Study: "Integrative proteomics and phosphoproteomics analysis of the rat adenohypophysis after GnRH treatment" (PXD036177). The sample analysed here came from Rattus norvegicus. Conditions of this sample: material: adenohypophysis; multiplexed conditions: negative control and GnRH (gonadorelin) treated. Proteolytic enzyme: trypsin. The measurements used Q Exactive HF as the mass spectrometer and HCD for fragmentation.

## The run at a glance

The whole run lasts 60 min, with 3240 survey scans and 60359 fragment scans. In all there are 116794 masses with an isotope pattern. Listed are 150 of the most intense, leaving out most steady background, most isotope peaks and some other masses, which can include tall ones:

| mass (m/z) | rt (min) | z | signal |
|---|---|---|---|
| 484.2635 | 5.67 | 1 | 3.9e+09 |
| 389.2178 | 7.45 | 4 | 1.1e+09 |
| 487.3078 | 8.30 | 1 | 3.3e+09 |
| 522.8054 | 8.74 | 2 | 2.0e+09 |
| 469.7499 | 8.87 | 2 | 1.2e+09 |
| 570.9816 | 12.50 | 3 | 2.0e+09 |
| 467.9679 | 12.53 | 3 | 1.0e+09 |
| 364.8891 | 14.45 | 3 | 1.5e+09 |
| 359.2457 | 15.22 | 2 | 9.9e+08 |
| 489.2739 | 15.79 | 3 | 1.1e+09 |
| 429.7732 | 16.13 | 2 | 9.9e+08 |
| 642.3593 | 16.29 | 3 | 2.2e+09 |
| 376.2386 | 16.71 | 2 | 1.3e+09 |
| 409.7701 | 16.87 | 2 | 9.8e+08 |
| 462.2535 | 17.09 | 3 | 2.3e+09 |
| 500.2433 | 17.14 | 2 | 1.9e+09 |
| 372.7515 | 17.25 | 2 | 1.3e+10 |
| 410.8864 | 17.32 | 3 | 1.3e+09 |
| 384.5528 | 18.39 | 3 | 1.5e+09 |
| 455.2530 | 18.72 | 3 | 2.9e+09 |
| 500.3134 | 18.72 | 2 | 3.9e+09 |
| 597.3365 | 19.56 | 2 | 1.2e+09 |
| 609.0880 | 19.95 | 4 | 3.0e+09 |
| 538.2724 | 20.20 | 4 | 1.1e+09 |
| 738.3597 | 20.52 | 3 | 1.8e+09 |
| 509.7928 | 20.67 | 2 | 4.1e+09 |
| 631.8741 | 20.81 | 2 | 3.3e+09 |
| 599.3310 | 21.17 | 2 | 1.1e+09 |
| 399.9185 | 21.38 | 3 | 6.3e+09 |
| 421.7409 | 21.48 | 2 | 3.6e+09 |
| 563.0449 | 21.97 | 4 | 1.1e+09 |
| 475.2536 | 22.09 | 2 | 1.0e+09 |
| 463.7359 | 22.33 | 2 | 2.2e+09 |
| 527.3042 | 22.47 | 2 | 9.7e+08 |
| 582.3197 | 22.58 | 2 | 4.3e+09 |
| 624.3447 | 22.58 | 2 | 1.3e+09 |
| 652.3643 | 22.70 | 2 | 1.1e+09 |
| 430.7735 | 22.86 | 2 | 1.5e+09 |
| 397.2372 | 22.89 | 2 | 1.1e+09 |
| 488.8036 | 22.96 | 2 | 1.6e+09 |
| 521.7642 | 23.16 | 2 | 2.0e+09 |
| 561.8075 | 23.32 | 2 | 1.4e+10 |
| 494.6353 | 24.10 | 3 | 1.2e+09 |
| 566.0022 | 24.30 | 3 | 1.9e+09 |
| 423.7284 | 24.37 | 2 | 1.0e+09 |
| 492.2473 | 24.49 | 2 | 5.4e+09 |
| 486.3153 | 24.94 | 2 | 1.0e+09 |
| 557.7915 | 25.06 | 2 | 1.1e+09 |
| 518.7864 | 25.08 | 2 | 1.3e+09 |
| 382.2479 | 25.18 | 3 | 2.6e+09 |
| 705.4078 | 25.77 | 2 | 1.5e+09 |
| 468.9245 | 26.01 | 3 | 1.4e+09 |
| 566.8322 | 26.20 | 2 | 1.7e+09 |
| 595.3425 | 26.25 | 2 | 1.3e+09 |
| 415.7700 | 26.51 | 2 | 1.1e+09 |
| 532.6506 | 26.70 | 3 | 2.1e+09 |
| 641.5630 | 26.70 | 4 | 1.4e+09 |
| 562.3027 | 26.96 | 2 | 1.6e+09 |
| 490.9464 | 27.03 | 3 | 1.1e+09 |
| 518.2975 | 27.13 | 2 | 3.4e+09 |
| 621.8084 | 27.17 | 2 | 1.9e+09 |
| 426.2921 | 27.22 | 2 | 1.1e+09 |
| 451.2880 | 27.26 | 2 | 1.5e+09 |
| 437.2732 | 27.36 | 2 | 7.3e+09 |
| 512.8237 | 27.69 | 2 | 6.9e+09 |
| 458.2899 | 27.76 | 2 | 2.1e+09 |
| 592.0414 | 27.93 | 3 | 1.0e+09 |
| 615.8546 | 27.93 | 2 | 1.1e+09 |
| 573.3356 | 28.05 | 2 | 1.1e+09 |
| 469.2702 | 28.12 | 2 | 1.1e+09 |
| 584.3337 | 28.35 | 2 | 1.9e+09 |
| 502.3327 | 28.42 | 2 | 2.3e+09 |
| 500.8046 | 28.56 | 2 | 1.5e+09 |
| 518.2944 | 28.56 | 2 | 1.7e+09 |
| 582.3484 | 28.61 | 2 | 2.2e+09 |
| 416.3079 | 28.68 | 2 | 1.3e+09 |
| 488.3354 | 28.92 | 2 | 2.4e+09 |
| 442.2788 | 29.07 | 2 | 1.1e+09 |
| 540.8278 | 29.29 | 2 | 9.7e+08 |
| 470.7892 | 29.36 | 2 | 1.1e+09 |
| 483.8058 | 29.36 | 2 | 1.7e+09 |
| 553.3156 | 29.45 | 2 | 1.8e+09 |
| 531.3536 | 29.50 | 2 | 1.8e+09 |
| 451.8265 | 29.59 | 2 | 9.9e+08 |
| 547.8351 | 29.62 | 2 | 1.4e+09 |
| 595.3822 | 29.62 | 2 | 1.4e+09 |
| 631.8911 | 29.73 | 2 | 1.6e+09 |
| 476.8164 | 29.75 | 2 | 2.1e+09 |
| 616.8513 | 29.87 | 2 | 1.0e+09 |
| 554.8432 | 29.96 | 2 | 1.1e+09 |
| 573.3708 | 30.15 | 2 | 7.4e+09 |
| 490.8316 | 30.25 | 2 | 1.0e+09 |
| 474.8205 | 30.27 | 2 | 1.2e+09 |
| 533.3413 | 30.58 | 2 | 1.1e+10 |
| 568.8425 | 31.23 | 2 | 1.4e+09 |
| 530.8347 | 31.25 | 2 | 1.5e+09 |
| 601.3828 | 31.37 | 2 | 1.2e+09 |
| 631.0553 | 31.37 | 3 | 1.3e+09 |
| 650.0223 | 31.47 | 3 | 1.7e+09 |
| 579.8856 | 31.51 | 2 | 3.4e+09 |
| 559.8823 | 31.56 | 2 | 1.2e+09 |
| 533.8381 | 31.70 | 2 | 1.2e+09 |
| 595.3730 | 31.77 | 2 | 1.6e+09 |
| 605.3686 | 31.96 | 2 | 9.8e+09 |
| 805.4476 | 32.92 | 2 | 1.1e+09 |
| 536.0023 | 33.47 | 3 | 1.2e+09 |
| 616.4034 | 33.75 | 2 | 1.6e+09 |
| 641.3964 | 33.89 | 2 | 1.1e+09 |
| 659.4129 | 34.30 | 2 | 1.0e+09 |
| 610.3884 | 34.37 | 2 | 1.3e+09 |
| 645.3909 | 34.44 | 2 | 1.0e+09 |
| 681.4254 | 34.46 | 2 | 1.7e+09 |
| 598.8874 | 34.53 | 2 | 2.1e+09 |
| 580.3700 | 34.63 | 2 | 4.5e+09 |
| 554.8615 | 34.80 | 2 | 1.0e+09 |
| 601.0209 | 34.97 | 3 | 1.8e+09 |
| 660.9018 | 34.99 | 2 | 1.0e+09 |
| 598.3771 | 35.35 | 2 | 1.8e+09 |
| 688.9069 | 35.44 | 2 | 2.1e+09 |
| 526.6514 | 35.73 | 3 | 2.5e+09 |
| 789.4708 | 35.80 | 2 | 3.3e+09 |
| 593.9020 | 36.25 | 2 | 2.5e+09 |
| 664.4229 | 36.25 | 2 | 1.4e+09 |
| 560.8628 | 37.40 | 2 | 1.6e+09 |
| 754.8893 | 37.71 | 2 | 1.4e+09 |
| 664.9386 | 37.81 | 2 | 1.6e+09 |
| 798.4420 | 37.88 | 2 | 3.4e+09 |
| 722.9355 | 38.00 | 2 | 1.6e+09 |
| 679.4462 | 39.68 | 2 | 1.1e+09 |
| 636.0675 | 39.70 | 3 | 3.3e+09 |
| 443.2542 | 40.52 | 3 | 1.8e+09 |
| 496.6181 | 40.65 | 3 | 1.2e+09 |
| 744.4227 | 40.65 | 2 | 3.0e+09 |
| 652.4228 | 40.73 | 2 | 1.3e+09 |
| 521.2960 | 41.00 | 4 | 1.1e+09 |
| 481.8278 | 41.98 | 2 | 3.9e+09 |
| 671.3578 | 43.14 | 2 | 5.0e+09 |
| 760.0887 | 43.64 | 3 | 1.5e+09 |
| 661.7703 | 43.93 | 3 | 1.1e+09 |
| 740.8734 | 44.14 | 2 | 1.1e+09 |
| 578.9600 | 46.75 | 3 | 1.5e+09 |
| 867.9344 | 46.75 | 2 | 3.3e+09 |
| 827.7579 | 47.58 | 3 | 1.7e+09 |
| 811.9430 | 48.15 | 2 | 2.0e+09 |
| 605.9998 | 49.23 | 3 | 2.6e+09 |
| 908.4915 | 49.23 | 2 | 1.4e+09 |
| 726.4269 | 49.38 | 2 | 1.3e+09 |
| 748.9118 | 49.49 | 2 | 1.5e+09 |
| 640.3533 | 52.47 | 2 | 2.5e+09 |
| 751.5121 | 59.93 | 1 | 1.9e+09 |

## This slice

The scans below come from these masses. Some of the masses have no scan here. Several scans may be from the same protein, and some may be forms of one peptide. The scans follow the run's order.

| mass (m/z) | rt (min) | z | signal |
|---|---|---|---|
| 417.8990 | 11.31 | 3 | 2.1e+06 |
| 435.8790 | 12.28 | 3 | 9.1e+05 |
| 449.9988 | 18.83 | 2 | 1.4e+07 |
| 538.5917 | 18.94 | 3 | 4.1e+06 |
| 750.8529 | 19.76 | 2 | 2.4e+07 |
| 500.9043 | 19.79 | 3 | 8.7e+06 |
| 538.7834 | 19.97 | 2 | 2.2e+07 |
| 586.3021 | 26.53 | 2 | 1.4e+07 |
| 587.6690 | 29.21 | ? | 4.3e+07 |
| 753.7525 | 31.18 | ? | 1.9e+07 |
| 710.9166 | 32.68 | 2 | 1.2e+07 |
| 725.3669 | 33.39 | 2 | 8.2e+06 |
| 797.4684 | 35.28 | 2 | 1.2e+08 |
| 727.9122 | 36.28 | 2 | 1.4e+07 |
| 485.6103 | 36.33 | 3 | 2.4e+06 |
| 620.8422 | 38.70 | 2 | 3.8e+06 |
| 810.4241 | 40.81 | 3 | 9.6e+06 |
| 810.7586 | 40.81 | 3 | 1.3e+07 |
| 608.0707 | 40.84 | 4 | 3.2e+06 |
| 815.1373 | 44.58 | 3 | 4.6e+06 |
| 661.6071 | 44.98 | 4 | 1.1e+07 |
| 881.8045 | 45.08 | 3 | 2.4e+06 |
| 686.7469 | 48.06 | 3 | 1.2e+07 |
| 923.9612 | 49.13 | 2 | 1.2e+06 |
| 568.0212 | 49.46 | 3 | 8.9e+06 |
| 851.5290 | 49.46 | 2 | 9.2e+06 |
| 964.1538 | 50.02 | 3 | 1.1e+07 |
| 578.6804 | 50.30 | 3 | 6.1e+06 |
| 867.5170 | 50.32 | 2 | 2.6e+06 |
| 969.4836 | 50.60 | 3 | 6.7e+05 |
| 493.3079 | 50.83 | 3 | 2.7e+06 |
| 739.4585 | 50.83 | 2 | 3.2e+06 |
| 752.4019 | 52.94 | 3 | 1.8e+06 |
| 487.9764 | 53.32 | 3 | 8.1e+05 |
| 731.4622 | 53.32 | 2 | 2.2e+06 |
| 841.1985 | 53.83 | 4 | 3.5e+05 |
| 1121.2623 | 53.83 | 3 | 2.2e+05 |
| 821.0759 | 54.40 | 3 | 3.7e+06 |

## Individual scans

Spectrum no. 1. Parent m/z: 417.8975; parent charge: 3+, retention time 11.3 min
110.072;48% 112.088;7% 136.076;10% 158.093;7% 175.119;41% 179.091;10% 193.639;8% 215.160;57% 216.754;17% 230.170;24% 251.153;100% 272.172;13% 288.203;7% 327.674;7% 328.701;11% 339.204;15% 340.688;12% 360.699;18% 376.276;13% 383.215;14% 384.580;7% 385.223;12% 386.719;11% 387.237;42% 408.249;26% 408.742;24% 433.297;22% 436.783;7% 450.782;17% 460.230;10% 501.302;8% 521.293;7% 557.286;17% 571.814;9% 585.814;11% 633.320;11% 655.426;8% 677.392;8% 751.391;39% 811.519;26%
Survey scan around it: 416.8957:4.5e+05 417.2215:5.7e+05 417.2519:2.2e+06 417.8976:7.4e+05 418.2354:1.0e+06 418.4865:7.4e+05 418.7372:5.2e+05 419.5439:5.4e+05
Match: [TMT6plex]-RDPPPPGMR
Est. probability: 90%
Could also be: none in contention
Ion assignments:
112.088	immonium R-NH3
158.093	y1-NH3
175.119	y1
193.639	b1²⁺
230.170	whole tag
251.153	b2²⁺
327.674	y6²⁺
339.204	b4-H2O²⁺
460.230	y4
501.302	b2
557.286	y5
677.392	b4-H2O
751.391	y7

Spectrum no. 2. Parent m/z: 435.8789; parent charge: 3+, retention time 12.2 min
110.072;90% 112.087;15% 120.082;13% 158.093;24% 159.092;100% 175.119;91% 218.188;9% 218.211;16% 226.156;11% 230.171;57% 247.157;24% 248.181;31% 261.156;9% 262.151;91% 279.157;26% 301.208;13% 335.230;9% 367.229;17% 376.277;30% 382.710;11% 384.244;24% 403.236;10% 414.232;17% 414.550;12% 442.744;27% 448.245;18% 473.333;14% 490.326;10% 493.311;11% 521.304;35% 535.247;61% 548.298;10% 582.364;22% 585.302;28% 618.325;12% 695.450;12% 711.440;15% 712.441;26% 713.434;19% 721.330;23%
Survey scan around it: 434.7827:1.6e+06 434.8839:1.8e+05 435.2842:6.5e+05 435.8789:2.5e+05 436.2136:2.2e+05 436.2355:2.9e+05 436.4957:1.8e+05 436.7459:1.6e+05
Match: [TMT6plex]-AM[Oxidation]HWGTDSR
Est. probability: 99%
Could also be: none in contention
Ion assignments:
110.072	immonium H
112.087	immonium R-NH3
158.093	y1-NH3
159.092	immonium W
175.119	y1
230.171	whole tag
262.151	y2
301.208	b1
384.244	b2-CH4SO
448.245	b2
521.304	b3-CH4SO
535.247	y5
585.302	b3
721.330	y6

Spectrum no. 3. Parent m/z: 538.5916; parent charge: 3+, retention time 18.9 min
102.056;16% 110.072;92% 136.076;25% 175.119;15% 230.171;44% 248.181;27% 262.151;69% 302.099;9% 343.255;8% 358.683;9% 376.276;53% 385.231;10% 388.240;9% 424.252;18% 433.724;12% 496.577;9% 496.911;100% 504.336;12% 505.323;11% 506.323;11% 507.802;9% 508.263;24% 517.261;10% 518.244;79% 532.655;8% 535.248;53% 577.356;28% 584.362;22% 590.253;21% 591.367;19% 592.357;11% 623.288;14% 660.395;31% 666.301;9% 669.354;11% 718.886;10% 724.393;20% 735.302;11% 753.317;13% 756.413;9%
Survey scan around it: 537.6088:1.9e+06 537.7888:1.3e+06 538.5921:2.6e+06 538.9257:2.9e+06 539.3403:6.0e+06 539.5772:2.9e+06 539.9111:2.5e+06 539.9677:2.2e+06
Relative to scan 2, this peptide measures about 308.14 Da heavier. Shared peaks include scan 2's y1, y2 and y5.
Match: [TMT6plex]-IYAM[Oxidation]HW[Dioxidation]GTDSR
Est. probability: 90%
Could also be: none in contention
Ion assignments:
110.072	immonium H
136.076	immonium Y
175.119	y1
230.171	whole tag
262.151	y2
343.255	b1
506.323	b2
517.261	precursor-CH4SO³⁺
535.248	y5
577.356	b3
660.395	b4-CH4SO
724.393	b4
735.302	y6-H2O
753.317	y6

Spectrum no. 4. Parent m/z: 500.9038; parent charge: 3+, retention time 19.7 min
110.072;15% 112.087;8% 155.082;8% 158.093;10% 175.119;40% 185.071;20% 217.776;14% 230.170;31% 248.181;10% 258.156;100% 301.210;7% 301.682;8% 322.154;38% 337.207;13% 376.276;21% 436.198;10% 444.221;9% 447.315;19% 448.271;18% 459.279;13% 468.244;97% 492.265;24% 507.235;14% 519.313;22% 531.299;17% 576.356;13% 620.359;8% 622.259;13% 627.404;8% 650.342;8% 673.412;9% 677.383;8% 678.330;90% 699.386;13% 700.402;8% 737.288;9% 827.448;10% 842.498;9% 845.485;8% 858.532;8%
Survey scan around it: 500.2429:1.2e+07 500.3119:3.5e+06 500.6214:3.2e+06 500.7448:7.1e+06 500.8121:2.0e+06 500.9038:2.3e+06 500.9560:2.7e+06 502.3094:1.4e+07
Match: [TMT6plex]-AFATGSDDATC[Carbamidomethyl]R
Est. probability: 99%
Could also be: none in contention
Ion assignments:
112.087	immonium R-NH3
158.093	y1-NH3
175.119	y1
230.170	whole tag
301.210	b1
436.198	y3
448.271	b2
507.235	y4
519.313	b3
620.359	b4
622.259	y5
677.383	b5
737.288	y6

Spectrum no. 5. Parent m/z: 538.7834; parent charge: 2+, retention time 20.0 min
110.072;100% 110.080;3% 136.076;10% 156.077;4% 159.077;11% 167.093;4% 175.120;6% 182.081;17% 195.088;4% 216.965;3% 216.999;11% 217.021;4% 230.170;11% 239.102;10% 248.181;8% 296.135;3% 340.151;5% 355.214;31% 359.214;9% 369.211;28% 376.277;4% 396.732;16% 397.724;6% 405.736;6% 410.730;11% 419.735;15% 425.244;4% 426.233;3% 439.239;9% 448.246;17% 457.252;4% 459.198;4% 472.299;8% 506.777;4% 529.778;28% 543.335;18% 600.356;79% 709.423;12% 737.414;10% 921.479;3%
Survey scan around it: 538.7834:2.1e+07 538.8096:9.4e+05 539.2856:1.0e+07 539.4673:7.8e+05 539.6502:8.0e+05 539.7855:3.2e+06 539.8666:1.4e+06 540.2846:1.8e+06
Match: [TMT6plex]-ELAGHTGY
Est. probability: 99%
Could also be: none in contention
Ion assignments:
110.072	immonium H
136.076	immonium Y
159.077	internal-TG
167.093	internal-GH-CO
182.081	y1
195.088	internal-GH
230.170	whole tag
239.102	y2
296.135	internal-GHT
340.151	y3
359.214	b1
369.211	b5²⁺
410.730	b6-H2O²⁺
419.735	b6²⁺
439.239	b7-H2O²⁺
448.246	b7²⁺
459.198	y4-H2O
472.299	b2
529.778	precursor-H2O²⁺
543.335	b3
600.356	b4
709.423	a5
737.414	b5

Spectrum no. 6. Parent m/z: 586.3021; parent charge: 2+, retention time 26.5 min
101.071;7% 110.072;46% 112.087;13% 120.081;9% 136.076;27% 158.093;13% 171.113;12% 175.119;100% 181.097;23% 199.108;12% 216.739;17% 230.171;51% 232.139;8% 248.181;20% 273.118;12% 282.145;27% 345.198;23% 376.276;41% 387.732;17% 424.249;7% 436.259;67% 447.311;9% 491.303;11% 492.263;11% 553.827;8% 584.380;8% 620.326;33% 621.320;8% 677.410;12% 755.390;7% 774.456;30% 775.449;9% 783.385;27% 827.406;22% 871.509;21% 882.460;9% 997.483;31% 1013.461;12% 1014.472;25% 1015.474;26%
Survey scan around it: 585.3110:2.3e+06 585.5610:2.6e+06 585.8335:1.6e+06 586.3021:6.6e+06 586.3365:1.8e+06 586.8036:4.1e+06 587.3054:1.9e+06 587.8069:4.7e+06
Match: [TMT6plex]-DFQYVDR
Est. probability: 99%
Could also be: none in contention
Ion assignments:
101.071	immonium Q
112.087	immonium R-NH3
120.081	immonium F
136.076	immonium Y
158.093	y1-NH3
175.119	y1
230.171	whole tag
273.118	y2-NH3
345.198	b1
492.263	b2
620.326	b3
755.390	a4
783.385	b4
827.406	y6
882.460	b5
997.483	b6

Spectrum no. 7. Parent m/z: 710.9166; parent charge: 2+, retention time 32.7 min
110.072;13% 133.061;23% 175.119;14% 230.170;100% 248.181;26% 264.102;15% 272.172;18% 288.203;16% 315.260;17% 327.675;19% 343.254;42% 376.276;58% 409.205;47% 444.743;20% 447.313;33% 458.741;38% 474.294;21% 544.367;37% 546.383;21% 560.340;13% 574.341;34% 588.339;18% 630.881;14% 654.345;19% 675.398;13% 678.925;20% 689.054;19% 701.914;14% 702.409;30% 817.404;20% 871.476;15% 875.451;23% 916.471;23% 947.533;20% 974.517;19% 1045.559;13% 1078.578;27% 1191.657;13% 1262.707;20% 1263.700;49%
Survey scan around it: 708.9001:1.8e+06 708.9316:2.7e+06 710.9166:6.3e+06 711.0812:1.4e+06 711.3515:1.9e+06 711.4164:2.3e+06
Match: [TMT6plex]-LMNSAEVAK[TMT6plex]
Est. probability: 99%
Could also be: none in contention
Ion assignments:
230.170	whole tag
315.260	a1
343.254	b1
376.276	y1
447.313	y2
474.294	b2
546.383	y3
560.340	a3
588.339	b3
701.914	precursor-H2O²⁺
702.409	precursor-NH3²⁺
875.451	b6
947.533	y7
974.517	b7
1045.559	b8
1078.578	y8

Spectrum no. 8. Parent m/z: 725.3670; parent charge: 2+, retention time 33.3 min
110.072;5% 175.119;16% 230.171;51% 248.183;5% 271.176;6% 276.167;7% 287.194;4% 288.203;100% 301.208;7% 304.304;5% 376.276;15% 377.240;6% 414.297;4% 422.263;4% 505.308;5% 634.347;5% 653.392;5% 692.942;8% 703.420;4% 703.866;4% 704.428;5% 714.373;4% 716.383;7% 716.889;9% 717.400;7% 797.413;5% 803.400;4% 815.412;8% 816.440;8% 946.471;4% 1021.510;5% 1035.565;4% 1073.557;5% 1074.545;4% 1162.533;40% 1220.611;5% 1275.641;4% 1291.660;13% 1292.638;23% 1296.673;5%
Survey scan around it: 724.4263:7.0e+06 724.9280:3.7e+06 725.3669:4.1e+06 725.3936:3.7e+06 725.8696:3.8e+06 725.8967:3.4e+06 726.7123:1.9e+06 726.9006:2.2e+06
Match: [TMT6plex]-GYTYTMTDIR
Est. probability: 99%
Could also be: none in contention
Ion assignments:
175.119	y1
230.171	whole tag
271.176	y2-NH3
287.194	b1
288.203	y2
422.263	a2
714.373	b4
797.413	b5-H2O
815.412	b5
946.471	b6
1162.533	b8

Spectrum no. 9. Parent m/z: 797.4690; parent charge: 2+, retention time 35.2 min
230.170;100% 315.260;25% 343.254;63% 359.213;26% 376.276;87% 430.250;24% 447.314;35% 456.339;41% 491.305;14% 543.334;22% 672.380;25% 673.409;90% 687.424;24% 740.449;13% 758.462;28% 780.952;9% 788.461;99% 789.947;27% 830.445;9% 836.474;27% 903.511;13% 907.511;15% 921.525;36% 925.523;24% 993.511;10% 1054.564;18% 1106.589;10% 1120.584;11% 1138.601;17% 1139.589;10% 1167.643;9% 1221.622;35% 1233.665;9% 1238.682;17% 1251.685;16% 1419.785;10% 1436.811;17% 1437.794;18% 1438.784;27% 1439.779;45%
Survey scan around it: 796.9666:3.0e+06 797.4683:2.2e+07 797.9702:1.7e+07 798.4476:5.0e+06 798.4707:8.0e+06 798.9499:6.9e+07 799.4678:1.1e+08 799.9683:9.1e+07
Match: no reliable match

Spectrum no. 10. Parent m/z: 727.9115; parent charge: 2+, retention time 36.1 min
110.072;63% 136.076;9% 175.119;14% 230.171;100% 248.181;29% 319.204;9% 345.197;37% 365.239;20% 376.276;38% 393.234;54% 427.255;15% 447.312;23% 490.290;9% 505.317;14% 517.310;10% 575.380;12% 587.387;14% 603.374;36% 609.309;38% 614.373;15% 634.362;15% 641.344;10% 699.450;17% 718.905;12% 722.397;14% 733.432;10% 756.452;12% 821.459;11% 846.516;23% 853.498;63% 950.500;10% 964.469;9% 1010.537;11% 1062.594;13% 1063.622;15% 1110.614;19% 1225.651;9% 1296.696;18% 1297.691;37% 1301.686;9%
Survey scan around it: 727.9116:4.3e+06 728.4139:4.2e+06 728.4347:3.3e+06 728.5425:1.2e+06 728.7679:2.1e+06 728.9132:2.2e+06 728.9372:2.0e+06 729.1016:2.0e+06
Match: [TMT6plex]-YTDLVEEK[TMT6plex]
Est. probability: 99%
Could also be: none in contention
Ion assignments:
136.076	immonium Y
230.171	whole tag
365.239	a1
376.276	y1
393.234	b1
505.317	y2
609.309	b3
634.362	y3
718.905	precursor-H2O²⁺
722.397	b4
733.432	y4
821.459	b5
846.516	y5
950.500	b6
1062.594	y7

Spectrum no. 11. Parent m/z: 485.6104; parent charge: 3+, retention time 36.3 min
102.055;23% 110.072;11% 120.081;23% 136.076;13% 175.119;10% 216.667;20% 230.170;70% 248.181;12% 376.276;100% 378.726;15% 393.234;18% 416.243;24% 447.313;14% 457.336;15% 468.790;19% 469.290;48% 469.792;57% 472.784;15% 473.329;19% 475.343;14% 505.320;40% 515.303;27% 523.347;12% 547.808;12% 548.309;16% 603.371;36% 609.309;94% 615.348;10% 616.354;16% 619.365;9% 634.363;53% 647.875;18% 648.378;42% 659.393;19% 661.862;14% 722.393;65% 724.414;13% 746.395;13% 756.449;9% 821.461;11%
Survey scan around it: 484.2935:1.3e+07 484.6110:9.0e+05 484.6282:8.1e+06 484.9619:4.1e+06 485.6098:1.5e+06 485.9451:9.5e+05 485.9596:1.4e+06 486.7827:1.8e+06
The same neutral mass as scan 10, in a different charge state and at about the same time. Recurring here: that scan's b1, b3, b4, b5, y1, y2 and y3.
Match: [TMT6plex]-YTDLVEEK[TMT6plex]
Est. probability: 99%
Could also be: none in contention
Ion assignments:
102.055	immonium E
136.076	immonium Y
230.170	whole tag
376.276	y1
393.234	b1
505.320	y2
609.309	b3
616.354	y3-H2O
634.363	y3
722.393	b4
821.461	b5

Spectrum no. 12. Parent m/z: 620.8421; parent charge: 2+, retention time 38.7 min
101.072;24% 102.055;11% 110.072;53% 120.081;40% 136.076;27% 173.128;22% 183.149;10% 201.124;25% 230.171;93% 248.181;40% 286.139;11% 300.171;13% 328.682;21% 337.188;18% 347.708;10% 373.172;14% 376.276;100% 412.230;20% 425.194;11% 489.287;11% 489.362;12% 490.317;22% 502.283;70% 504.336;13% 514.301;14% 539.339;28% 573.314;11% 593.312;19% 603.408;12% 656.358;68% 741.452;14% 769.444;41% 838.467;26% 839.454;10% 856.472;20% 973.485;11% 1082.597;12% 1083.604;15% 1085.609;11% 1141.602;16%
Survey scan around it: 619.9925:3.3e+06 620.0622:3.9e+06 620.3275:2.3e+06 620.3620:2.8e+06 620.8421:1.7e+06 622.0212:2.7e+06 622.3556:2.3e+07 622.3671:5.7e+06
Match: unknown

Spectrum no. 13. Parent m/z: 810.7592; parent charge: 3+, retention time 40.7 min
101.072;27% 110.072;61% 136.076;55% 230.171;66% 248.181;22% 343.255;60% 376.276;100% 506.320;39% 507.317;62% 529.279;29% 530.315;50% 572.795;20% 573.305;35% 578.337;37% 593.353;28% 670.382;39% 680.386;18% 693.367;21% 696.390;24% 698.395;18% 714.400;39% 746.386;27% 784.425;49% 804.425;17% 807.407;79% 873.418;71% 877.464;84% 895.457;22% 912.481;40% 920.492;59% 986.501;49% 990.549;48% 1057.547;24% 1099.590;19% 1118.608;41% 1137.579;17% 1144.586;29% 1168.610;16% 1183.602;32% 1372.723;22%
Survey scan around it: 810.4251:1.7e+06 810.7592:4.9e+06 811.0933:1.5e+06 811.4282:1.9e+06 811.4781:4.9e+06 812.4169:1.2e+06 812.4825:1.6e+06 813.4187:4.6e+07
Match: [TMT6plex]-EVDAGGDLISVSHLNDSDK[TMT6plex] selected as M+1
Est. probability: 99%
Could also be: none in contention
Ion assignments:
110.072	immonium H
230.171	whole tag
376.276	y1
529.279	y7²⁺
572.795	y8²⁺
573.305	b3
578.337	y3
693.367	y4
746.386	b13-H2O²⁺
804.425	precursor-H2O³⁺
807.407	y5
873.418	b7
920.492	y6
986.501	b8
1057.547	y7
1099.590	b9
1144.586	y8
1168.610	b10-H2O
1372.723	b12

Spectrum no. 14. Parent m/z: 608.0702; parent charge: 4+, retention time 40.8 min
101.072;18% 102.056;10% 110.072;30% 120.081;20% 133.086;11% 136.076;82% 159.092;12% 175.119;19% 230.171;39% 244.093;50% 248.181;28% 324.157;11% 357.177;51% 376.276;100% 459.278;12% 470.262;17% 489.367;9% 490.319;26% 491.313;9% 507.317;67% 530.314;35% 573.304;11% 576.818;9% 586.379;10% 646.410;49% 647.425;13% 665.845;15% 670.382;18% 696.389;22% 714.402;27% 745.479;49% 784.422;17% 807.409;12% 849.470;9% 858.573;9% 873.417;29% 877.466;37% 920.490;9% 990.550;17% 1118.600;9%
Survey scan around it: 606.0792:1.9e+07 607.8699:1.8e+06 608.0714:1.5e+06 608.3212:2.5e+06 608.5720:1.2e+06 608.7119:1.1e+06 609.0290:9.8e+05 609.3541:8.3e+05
Match: [TMT6plex]-EVDAGGDLISVSHLNDSDK[TMT6plex]
Est. probability: 90%
Could also be: none in contention
Ion assignments:
102.056	immonium E
110.072	immonium H
230.171	whole tag
244.093	internal-DAG
376.276	y1
573.304	b3
665.845	y10²⁺
807.409	y5
873.417	b7
920.490	y6
Another precursor seems to contribute: [TMT6plex]-TQAPSYLQQNGVQNYMK[TMT6plex], charge 4, m/z 607.82; its peaks: b2 459.278, y2 507.317, b3 530.314, y3 670.382, b5 714.402, y4 784.422, b6 877.466, b7 990.550, b8 1118.600

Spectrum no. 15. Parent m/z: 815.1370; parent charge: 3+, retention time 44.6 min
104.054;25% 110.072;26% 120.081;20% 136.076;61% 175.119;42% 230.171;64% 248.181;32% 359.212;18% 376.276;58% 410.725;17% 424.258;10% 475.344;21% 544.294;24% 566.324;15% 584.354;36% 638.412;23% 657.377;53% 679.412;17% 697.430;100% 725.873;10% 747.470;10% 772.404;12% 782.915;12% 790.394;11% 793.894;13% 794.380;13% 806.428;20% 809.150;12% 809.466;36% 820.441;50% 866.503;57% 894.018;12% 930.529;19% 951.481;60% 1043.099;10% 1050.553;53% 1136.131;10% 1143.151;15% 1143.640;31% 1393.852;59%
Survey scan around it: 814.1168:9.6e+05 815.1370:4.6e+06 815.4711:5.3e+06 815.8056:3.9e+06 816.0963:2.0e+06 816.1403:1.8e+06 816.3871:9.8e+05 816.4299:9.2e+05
Match: [TMT6plex]-EANIYMVPQNIK[TMT6plex]PALQR
Est. probability: 99%
Could also be: none in contention
Ion assignments:
104.054	immonium M
136.076	immonium Y
175.119	y1
230.171	whole tag
359.212	b1
544.294	b3
584.354	y5
657.377	b4
697.430	y10²⁺
809.466	precursor-NH3³⁺
820.441	b5
894.018	y13²⁺
930.529	b12²⁺
951.481	b6
1043.099	y16²⁺
1050.553	b7
1393.852	y10

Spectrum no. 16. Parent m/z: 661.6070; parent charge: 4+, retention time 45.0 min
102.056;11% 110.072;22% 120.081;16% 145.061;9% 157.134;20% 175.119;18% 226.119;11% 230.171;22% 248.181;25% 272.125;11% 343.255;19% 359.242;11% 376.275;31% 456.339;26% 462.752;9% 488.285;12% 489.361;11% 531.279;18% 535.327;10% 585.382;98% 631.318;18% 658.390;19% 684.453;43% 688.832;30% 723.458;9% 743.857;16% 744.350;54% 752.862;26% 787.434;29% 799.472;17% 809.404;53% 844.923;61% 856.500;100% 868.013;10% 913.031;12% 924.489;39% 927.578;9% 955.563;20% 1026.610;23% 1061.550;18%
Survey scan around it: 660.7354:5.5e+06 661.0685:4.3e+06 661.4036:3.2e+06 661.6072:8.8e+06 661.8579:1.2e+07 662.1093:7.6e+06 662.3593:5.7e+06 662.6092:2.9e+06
Match: [TMT6plex]-LLEVN[Deamidated]GVALQDAEHHEAVEALR
Est. probability: 99%
Could also be: none in contention
Ion assignments:
102.056	immonium E
110.072	immonium H
175.119	y1
230.171	whole tag
272.125	internal-VN[Deamidated]G
343.255	b1
359.242	y3
456.339	b2
462.752	y8²⁺
488.285	y4
531.279	y9²⁺
585.382	b3
631.318	y11²⁺
658.390	y6
684.453	b4
688.832	y12²⁺
743.857	y13-H2O²⁺
744.350	y13-NH3²⁺
752.862	y13²⁺
787.434	y7
799.472	b5
809.404	y14²⁺
844.923	y15²⁺
856.500	b6
924.489	y8
927.578	a7
955.563	b7
1026.610	b8
1061.550	y9

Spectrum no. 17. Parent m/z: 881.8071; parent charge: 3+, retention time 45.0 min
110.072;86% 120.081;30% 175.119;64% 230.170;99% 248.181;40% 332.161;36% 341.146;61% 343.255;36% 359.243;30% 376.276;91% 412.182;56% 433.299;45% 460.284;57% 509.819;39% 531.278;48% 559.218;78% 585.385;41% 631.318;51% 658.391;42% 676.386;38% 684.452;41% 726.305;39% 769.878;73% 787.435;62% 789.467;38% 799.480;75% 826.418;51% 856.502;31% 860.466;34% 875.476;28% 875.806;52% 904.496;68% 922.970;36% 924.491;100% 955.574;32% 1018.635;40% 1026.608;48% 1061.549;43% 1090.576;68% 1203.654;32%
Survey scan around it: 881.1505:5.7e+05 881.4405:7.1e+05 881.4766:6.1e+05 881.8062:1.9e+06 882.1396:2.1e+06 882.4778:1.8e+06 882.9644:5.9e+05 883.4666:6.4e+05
Same neutral mass as scan 16, at another charge and at about the same time. Recurring here: scan 16's y1, y3, y6, y7, y8, y9, y9²⁺ and y11²⁺.
Match: [TMT6plex]-LLEVN[Deamidated]GVALQDAEHHEAVEALR
Est. probability: 99%
Could also be: none in contention
Ion assignments:
110.072	immonium H
175.119	y1
230.170	whole tag
343.255	b1
359.243	y3
531.278	y9²⁺
585.385	b3
631.318	y11²⁺
658.391	y6
684.452	b4
787.435	y7
799.480	b5
856.502	b6
860.466	b14²⁺
875.806	precursor-H2O³⁺
922.970	y17²⁺
924.491	y8
955.574	b7
1026.608	b8
1061.549	y9

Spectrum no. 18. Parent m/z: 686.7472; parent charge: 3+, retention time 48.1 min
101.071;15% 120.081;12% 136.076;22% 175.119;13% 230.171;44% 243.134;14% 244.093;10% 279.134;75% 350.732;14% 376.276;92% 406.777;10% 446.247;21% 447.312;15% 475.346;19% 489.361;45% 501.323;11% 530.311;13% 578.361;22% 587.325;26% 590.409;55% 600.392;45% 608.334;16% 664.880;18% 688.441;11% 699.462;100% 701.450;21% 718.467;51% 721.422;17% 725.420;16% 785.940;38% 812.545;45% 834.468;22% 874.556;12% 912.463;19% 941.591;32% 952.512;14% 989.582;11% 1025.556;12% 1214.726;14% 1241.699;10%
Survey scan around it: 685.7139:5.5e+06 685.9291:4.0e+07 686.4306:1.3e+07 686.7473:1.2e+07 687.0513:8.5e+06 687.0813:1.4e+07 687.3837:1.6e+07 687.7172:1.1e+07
Match: [TMT6plex]-ALSVVLEQDGVQTLK[TMT6plex]
Est. probability: 99%
Could also be: none in contention
Ion assignments:
101.071	immonium Q
230.171	whole tag
243.134	internal-LE
244.093	internal-QD
350.732	y4-H2O²⁺
376.276	y1
489.361	y2
501.323	b3
590.409	y3
600.392	b4
699.462	b5
718.467	y4
812.545	b6
874.556	y6
941.591	b7
989.582	y7
1241.699	b10

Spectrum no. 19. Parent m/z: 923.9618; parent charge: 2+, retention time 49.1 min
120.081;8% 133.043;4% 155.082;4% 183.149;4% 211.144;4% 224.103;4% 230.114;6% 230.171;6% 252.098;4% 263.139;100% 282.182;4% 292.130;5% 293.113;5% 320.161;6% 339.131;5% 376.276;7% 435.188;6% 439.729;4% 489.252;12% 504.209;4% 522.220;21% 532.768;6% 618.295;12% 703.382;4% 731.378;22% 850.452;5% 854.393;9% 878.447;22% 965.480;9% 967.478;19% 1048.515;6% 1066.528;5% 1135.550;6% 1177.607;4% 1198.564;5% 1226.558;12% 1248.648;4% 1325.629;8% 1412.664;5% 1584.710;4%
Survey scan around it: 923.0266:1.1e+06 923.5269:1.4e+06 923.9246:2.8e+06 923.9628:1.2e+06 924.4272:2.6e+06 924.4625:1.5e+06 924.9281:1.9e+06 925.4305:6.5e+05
Match: [TMT6plex]-FDTTC[Carbamidomethyl]LPLASTTQY
Est. probability: 85%
Could also be: none in contention
Ion assignments:
120.081	immonium F
133.043	immonium C(cam)
230.171	whole tag
292.130	y2-H2O
293.113	y2-NH3
854.393	b5
967.478	b6
1135.550	y10-H2O
1177.607	b8
1248.648	b9

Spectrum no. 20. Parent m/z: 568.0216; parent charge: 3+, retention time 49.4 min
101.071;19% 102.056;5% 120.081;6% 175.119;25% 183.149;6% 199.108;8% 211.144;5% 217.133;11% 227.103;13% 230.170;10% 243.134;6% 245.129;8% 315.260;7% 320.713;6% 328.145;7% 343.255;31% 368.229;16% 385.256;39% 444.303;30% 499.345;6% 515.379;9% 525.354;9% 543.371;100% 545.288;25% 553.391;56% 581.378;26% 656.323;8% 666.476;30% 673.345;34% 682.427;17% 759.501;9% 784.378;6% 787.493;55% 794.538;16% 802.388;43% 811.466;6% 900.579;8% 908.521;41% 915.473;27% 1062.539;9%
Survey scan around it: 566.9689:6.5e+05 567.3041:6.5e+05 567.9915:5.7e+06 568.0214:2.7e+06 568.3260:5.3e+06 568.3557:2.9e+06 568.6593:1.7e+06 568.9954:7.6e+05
Match: [TMT6plex]-LPLLQPETPVPLR
Est. probability: 99%
Could also be: none in contention
Ion assignments:
101.071	immonium Q
102.056	immonium E
175.119	y1
230.170	whole tag
315.260	a1
343.255	b1
368.229	y3-NH3
385.256	y3
553.391	b3
581.378	y5
666.476	b4
682.427	y6
794.538	b5
811.466	y7
908.521	y8

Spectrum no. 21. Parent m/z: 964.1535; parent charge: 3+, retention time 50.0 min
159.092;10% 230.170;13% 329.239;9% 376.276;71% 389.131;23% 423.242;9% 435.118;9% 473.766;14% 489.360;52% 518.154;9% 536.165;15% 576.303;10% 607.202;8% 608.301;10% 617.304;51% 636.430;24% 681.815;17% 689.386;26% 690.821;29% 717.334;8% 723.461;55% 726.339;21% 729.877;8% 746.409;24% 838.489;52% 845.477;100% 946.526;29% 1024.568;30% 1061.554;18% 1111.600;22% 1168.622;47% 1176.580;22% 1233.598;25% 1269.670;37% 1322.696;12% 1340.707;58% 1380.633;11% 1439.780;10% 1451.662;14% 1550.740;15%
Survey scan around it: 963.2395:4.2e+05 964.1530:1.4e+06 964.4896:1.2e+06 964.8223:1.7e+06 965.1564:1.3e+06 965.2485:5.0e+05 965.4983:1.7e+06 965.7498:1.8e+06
Match: [TMT6plex]-VSC[Carbamidomethyl]LGVTDDGM[Oxidation]AVATGSWDSFLK[TMT6plex]
Est. probability: 99%
Could also be: none in contention
Ion assignments:
159.092	immonium W
230.170	whole tag
329.239	b1
376.276	y1
389.131	internal-TDDG
435.118	internal-DDGM[Oxidation]
489.360	y2
576.303	b3
636.430	y3
689.386	b4
723.461	y4
746.409	b5
838.489	y5
845.477	b6
946.526	b7
1024.568	y6
1061.554	b8
1111.600	y7
1168.622	y8
1176.580	b9
1233.598	b10
1269.670	y9
1322.696	y10-H2O
1340.707	y10
1380.633	b11
1439.780	y11
1451.662	b12
1550.740	b13

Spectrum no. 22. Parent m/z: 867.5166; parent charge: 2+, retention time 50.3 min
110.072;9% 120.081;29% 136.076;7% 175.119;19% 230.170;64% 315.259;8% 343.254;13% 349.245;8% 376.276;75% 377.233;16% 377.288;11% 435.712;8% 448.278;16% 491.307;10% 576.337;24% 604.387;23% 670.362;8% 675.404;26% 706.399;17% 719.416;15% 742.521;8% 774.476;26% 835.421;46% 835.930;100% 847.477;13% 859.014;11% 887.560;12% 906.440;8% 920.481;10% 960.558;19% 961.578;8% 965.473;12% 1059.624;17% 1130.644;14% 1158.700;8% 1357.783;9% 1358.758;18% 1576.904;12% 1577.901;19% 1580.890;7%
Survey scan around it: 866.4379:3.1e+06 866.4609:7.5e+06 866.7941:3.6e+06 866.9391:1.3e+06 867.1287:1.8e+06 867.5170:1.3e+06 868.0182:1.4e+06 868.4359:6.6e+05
Match: [TMT6plex]-FAQVVLQDLDK[TMT6plex]
Est. probability: 99%
Could also be: none in contention
Ion assignments:
120.081	immonium F
230.170	whole tag
349.245	a1
376.276	y1
448.278	b2
491.307	y2
576.337	b3
604.387	y3
675.404	b4
719.416	y4
774.476	b5
847.477	y5
859.014	precursor-NH3²⁺
887.560	b6
960.558	y6
1059.624	y7
1130.644	b8
1158.700	y8
1357.783	y10
1358.758	b10

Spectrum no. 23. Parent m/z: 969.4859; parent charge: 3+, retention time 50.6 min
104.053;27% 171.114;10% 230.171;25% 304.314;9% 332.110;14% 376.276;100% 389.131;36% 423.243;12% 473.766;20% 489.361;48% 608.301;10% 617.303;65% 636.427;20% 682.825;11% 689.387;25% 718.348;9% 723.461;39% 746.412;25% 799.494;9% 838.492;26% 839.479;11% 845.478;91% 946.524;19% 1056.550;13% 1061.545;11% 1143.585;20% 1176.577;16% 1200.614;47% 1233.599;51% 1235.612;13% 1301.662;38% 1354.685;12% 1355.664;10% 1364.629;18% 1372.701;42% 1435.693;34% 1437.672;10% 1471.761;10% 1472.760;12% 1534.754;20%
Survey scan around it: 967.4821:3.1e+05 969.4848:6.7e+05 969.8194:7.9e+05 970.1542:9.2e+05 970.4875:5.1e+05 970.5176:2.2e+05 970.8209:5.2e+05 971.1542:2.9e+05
Against scan 21, the neutral mass is about 16.00 Da heavier. Shared peaks include scan 21's b8, b9, b10, y1, y2, y3, y4 and y5.
Match: [TMT6plex]-VSC[Carbamidomethyl]LGVTDDGMAVATGSW[Dioxidation]DSFLK[TMT6plex]
Est. probability: 90%
Could also be: none in contention
Ion assignments:
104.053	immonium M
171.114	internal-LG
230.171	whole tag
332.110	internal-TDD
376.276	y1
389.131	internal-TDDG
489.361	y2
636.427	y3
689.387	b4
723.461	y4
746.412	b5
838.492	y5
845.478	b6
946.524	b7
1056.550	y6
1061.545	b8
1143.585	y7
1176.577	b9
1200.614	y8
1233.599	b10
1301.662	y9
1354.685	y10-H2O
1355.664	y10-NH3
1364.629	b11
1372.701	y10
1435.693	b12
1471.761	y11
1472.760	y11 M+1
1534.754	b13

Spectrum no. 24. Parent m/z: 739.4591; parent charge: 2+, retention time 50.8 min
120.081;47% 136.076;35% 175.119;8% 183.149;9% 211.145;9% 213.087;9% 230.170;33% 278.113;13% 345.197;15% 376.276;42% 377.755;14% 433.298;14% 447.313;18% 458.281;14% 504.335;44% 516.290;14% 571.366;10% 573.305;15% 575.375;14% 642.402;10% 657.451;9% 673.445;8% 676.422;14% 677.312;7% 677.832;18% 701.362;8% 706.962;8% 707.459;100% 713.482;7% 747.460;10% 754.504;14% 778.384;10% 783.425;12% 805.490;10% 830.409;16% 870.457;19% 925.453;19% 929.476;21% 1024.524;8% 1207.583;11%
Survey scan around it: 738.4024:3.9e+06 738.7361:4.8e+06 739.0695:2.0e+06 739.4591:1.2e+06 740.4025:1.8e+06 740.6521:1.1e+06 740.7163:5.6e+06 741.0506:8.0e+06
Match: [TMT6plex]-DILAVLTM[Oxidation]K[TMT6plex]
Est. probability: 90%
Could also be: none in contention
Ion assignments:
230.170	whole tag
345.197	b1
376.276	y1
458.281	b2
571.366	b3
642.402	b4
673.445	y4-CH4SO
707.459	precursor-CH4SO²⁺

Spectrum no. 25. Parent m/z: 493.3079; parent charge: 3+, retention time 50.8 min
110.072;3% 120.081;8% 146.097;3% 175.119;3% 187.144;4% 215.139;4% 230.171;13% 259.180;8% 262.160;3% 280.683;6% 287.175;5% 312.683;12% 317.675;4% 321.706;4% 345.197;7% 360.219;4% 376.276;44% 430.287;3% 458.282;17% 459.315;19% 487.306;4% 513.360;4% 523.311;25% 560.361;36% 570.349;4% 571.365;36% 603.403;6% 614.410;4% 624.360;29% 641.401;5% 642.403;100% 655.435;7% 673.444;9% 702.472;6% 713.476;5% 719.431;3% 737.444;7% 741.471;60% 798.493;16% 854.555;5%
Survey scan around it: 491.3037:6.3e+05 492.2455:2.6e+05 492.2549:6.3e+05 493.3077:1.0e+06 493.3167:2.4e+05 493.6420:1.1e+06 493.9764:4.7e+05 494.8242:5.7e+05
The same neutral mass as scan 24, in a different charge state and at about the same time. Recurring here: scan 24's b1, b2, b3, b4 and y1.
Match: [TMT6plex]-DILAVLTM[Oxidation]K[TMT6plex]
Est. probability: 99%
Could also be: none in contention
Ion assignments:
187.144	internal-LT-CO
215.139	internal-LT
230.171	whole tag
262.160	y2²⁺
280.683	y3-CH4SO²⁺
312.683	y3²⁺
345.197	b1
360.219	y4-H2O²⁺
376.276	y1
430.287	a2
458.282	b2
459.315	y2-CH4SO
487.306	precursor-H2O³⁺
523.311	y2
560.361	y3-CH4SO
571.365	b3
614.410	a4
624.360	y3
642.403	b4
673.444	y4-CH4SO
713.476	a5
719.431	y4-H2O
737.444	y4
741.471	b5
854.555	b6

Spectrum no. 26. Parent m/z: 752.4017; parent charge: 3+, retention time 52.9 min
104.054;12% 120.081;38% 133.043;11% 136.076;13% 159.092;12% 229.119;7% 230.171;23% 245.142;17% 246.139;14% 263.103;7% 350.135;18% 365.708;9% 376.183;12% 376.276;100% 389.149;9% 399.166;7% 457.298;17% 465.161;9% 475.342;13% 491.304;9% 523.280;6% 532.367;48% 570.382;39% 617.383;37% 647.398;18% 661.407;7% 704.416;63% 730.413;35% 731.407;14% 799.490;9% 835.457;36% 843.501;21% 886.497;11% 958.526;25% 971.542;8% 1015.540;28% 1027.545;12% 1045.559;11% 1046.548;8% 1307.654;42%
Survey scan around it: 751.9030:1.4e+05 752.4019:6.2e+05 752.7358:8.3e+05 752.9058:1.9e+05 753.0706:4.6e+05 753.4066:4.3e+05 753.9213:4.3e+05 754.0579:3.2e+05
Match: [TMT6plex]-GGILC[Carbamidomethyl]LDSFDIMGDGVK[TMT6plex]
Est. probability: 99%
Could also be: none in contention
Ion assignments:
104.054	immonium M
120.081	immonium F
133.043	immonium C(cam)
229.119	internal-LD
230.171	whole tag
263.103	internal-FD
350.135	internal-DSF
376.276	y1
389.149	internal-C[Carbamidomethyl]LD
457.298	b3
465.161	internal-DSFD
475.342	y2
523.280	y8-H2O²⁺
532.367	y3
570.382	b4
647.398	y4
704.416	y5
730.413	b5
835.457	y6
843.501	b6
958.526	b7
1027.545	b8-H2O
1045.559	b8
1046.548	y8-NH3
1307.654	b10

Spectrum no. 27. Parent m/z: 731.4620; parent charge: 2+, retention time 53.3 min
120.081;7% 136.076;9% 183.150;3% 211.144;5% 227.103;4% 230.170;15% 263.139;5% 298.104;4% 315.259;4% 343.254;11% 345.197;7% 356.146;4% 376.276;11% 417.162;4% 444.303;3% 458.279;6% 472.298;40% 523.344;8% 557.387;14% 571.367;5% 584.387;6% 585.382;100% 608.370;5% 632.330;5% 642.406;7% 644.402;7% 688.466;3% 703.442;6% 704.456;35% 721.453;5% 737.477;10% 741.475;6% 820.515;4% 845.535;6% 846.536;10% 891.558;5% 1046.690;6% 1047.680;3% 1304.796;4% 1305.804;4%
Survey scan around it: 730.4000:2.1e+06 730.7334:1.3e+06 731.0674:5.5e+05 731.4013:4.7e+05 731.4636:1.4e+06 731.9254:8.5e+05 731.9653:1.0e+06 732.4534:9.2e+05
Against scan 25, the neutral mass is about 15.99 Da lighter. Shared peaks include scan 25's b1, b2, b3, b4, b5 and y1. Moved by the same mass: scan 25's y3 to 608.370, y4 to 721.453.
Match: [TMT6plex]-DILAVLTMK[TMT6plex]
Est. probability: 99%
Could also be: none in contention
Ion assignments:
230.170	whole tag
345.197	b1
376.276	y1
458.279	b2
571.367	b3
608.370	y3
642.406	b4
703.442	y4-H2O
721.453	y4
741.475	b5
820.515	y5
891.558	y6

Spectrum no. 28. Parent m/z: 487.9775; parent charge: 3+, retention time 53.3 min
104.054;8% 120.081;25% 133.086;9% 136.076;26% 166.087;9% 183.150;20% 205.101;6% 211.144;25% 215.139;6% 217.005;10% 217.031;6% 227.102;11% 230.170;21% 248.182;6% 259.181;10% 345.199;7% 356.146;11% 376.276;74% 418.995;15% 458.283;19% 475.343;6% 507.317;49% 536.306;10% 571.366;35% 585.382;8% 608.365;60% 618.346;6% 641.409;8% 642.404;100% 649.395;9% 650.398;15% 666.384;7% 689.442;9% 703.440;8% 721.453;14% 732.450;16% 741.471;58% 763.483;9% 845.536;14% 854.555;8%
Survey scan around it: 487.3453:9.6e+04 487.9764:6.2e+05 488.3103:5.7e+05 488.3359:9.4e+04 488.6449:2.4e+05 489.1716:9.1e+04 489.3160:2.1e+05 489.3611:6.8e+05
Same neutral mass as scan 27, at another charge and at about the same time. Shared peaks include that scan's b1, b2, b3, b4, b5, y1, y3 and y4.
Match: [TMT6plex]-DILAVLTMK[TMT6plex]
Est. probability: 99%
Could also be: none in contention
Ion assignments:
104.054	immonium M
215.139	internal-LT
230.170	whole tag
345.199	b1
376.276	y1
458.283	b2
507.317	y2
571.366	b3
608.365	y3
642.404	b4
703.440	y4-H2O
721.453	y4
741.471	b5
854.555	b6

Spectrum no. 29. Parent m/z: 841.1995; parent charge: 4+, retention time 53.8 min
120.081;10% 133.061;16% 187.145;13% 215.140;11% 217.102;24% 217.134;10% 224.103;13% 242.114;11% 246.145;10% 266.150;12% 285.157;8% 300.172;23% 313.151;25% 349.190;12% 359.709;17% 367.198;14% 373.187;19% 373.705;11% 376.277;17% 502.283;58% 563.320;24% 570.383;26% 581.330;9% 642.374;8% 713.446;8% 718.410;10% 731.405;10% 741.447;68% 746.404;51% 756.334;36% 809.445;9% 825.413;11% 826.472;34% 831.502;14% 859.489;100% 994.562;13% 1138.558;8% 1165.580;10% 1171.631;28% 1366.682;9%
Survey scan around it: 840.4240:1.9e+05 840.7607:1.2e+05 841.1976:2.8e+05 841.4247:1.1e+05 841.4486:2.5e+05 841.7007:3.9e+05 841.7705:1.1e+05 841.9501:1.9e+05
Match: [TMT6plex]-ASNPFLPSGAPATGPSVTNPFQPAPPATLTLN
Est. probability: 90%
Could also be: none in contention
Ion assignments:
120.081	immonium F
133.061	y1
187.145	internal-TL-CO
215.140	internal-TL
224.103	internal-PSG-H2O
242.114	internal-PSG
246.145	y2
266.150	internal-PAP
313.151	internal-TNP
367.198	internal-PPAT
373.187	internal-PFQ
502.283	b3
581.330	b4-H2O
718.410	a5
746.404	b5
809.445	y8-NH3
826.472	y8
859.489	b6
994.562	y10
1171.631	b10

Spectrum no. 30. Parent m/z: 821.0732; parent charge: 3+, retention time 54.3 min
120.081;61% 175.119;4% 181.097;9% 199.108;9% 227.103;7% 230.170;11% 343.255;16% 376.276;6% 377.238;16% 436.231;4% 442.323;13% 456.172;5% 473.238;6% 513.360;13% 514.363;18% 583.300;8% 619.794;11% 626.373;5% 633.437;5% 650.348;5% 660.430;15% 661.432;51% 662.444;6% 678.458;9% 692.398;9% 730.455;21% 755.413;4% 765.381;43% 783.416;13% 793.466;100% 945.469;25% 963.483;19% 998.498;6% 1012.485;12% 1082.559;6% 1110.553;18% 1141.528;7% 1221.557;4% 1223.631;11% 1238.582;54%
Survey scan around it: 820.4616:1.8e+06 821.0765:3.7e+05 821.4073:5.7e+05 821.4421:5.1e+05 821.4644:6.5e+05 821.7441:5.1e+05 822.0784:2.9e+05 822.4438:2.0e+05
Match: [TMT6plex]-LFC[Carbamidomethyl]DPTFLPENDSLFFNR
Est. probability: 99%
Could also be: none in contention
Ion assignments:
120.081	immonium F
175.119	y1
181.097	internal-PT-H2O
199.108	internal-PT
227.103	internal-PE
230.170	whole tag
343.255	b1
436.231	y3
456.172	internal-PEND
583.300	y4
619.794	y10²⁺
650.348	b3
765.381	b4
783.416	y6
945.469	b6-H2O
963.483	b6
1012.485	y8
1082.559	a7
1110.553	b7
1141.528	y9
1221.557	y10-NH3
1223.631	b8
1238.582	y10

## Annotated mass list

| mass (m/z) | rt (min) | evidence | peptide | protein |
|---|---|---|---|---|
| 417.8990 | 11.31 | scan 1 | [TMT6plex]-RDPPPPGMR | Scrib |
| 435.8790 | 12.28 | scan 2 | [TMT6plex]-AM[Oxidation]HWGTDSR | Gnb1 (or a close relative) |
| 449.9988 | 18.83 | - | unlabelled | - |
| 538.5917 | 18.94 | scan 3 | [TMT6plex]-IYAM[Oxidation]HW[Dioxidation]GTDSR | Gnb1 (or a close relative) |
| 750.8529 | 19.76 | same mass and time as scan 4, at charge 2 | [TMT6plex]-AFATGSDDATC[Carbamidomethyl]R | Gnb1 (or a close relative) |
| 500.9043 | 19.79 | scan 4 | [TMT6plex]-AFATGSDDATC[Carbamidomethyl]R | Gnb1 (or a close relative) |
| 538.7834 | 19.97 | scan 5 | [TMT6plex]-ELAGHTGY | Gnb1 |
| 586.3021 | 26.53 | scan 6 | [TMT6plex]-DFQYVDR | Epn1 |
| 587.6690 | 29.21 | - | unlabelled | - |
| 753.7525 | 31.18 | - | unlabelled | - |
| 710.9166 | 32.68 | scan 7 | [TMT6plex]-LMNSAEVAK[TMT6plex] | Hspa14 |
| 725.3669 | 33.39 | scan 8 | [TMT6plex]-GYTYTMTDIR | Capn6 |
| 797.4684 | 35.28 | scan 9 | unlabelled | - |
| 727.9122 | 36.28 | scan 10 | [TMT6plex]-YTDLVEEK[TMT6plex] | Capn6 |
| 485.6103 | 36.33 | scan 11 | [TMT6plex]-YTDLVEEK[TMT6plex] | Capn6 |
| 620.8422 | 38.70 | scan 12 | unlabelled | - |
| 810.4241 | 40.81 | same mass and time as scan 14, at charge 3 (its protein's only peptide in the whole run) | [TMT6plex]-EVDAGGDLISVSHLNDSDK[TMT6plex] | Gsdme (rests on one peptide) |
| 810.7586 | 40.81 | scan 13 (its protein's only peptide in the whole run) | [TMT6plex]-EVDAGGDLISVSHLNDSDK[TMT6plex] selected as M+1 | Gsdme (rests on one peptide) |
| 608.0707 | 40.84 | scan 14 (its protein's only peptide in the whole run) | [TMT6plex]-EVDAGGDLISVSHLNDSDK[TMT6plex] | Gsdme (rests on one peptide) |
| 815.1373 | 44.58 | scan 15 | [TMT6plex]-EANIYMVPQNIK[TMT6plex]PALQR | Dysf |
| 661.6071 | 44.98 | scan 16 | [TMT6plex]-LLEVN[Deamidated]GVALQDAEHHEAVEALR | Scrib |
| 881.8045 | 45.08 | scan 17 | [TMT6plex]-LLEVN[Deamidated]GVALQDAEHHEAVEALR | Scrib |
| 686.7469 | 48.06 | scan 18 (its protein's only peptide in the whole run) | [TMT6plex]-ALSVVLEQDGVQTLK[TMT6plex] | Hbs1l (rests on one peptide) |
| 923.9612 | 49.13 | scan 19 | [TMT6plex]-FDTTC[Carbamidomethyl]LPLASTTQY | Dysf |
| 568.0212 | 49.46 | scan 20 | [TMT6plex]-LPLLQPETPVPLR | Scrib |
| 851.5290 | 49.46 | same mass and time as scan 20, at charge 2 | [TMT6plex]-LPLLQPETPVPLR | Scrib |
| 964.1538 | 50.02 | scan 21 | [TMT6plex]-VSC[Carbamidomethyl]LGVTDDGM[Oxidation]AVATGSWDSFLK[TMT6plex] | Gnb1 (or a close relative) |
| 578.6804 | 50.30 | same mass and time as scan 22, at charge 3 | [TMT6plex]-FAQVVLQDLDK[TMT6plex] | Hspa14 |
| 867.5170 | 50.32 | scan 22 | [TMT6plex]-FAQVVLQDLDK[TMT6plex] | Hspa14 |
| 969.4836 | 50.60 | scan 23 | [TMT6plex]-VSC[Carbamidomethyl]LGVTDDGMAVATGSW[Dioxidation]DSFLK[TMT6plex] | Gnb1 (or a close relative) |
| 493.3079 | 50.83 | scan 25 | [TMT6plex]-DILAVLTM[Oxidation]K[TMT6plex] | Hspa14 |
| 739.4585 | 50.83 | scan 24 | [TMT6plex]-DILAVLTM[Oxidation]K[TMT6plex] | Hspa14 |
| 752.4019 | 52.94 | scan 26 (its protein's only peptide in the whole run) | [TMT6plex]-GGILC[Carbamidomethyl]LDSFDIMGDGVK[TMT6plex] | Bbs7 (rests on one peptide) |
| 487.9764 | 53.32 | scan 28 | [TMT6plex]-DILAVLTMK[TMT6plex] | Hspa14 |
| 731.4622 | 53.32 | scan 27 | [TMT6plex]-DILAVLTMK[TMT6plex] | Hspa14 |
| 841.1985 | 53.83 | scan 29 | [TMT6plex]-ASNPFLPSGAPATGPSVTNPFQPAPPATLTLN | Epn1 |
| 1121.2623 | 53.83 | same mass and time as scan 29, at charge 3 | [TMT6plex]-ASNPFLPSGAPATGPSVTNPFQPAPPATLTLN | Epn1 |
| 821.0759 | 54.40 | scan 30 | [TMT6plex]-LFC[Carbamidomethyl]DPTFLPENDSLFFNR | Capn6 |

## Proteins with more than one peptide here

- Scans 1, 16, 17 and 20: 3 peptides of Scribble planar cell polarity protein (Scrib, A0ABK0LKA1). These scans cover residues 764-785, 830-842 and 1075-1083 of its 1663 residues.
- Scans 2, 3, 4, 5, 21 and 23: 5 peptides of Guanine nucleotide-binding protein G(I)/G(S)/G(T) subunit beta-1 (Gnb1, P54311). These scans cover residues 58-68, 138-145, 240-251 and 315-337 of its 340 residues. 4 of the peptides could also come from a close relative.
- Scans 6 and 29: 2 peptides of Epsin-1 (Epn1, O88339). These scans cover residues 108-114 and 499-530 of its 575 residues.
- Scans 7, 22, 24, 25, 27 and 28: 3 peptides of Heat shock 70 kDa protein 14 (Hspa14, Q6AYB4). These scans cover residues 261-269, 458-468 and 475-483 of its 509 residues.
- Scans 8, 10, 11 and 30: 3 peptides of Calpain-6 (Capn6, O88501). These scans cover residues 26-43, 204-211 and 251-260 of its 641 residues.
- Scans 15 and 19: 2 peptides of Dysferlin (Dysf, A0A0G2K7B6). These scans cover residues 657-670 and 1348-1364 of its 2134 residues.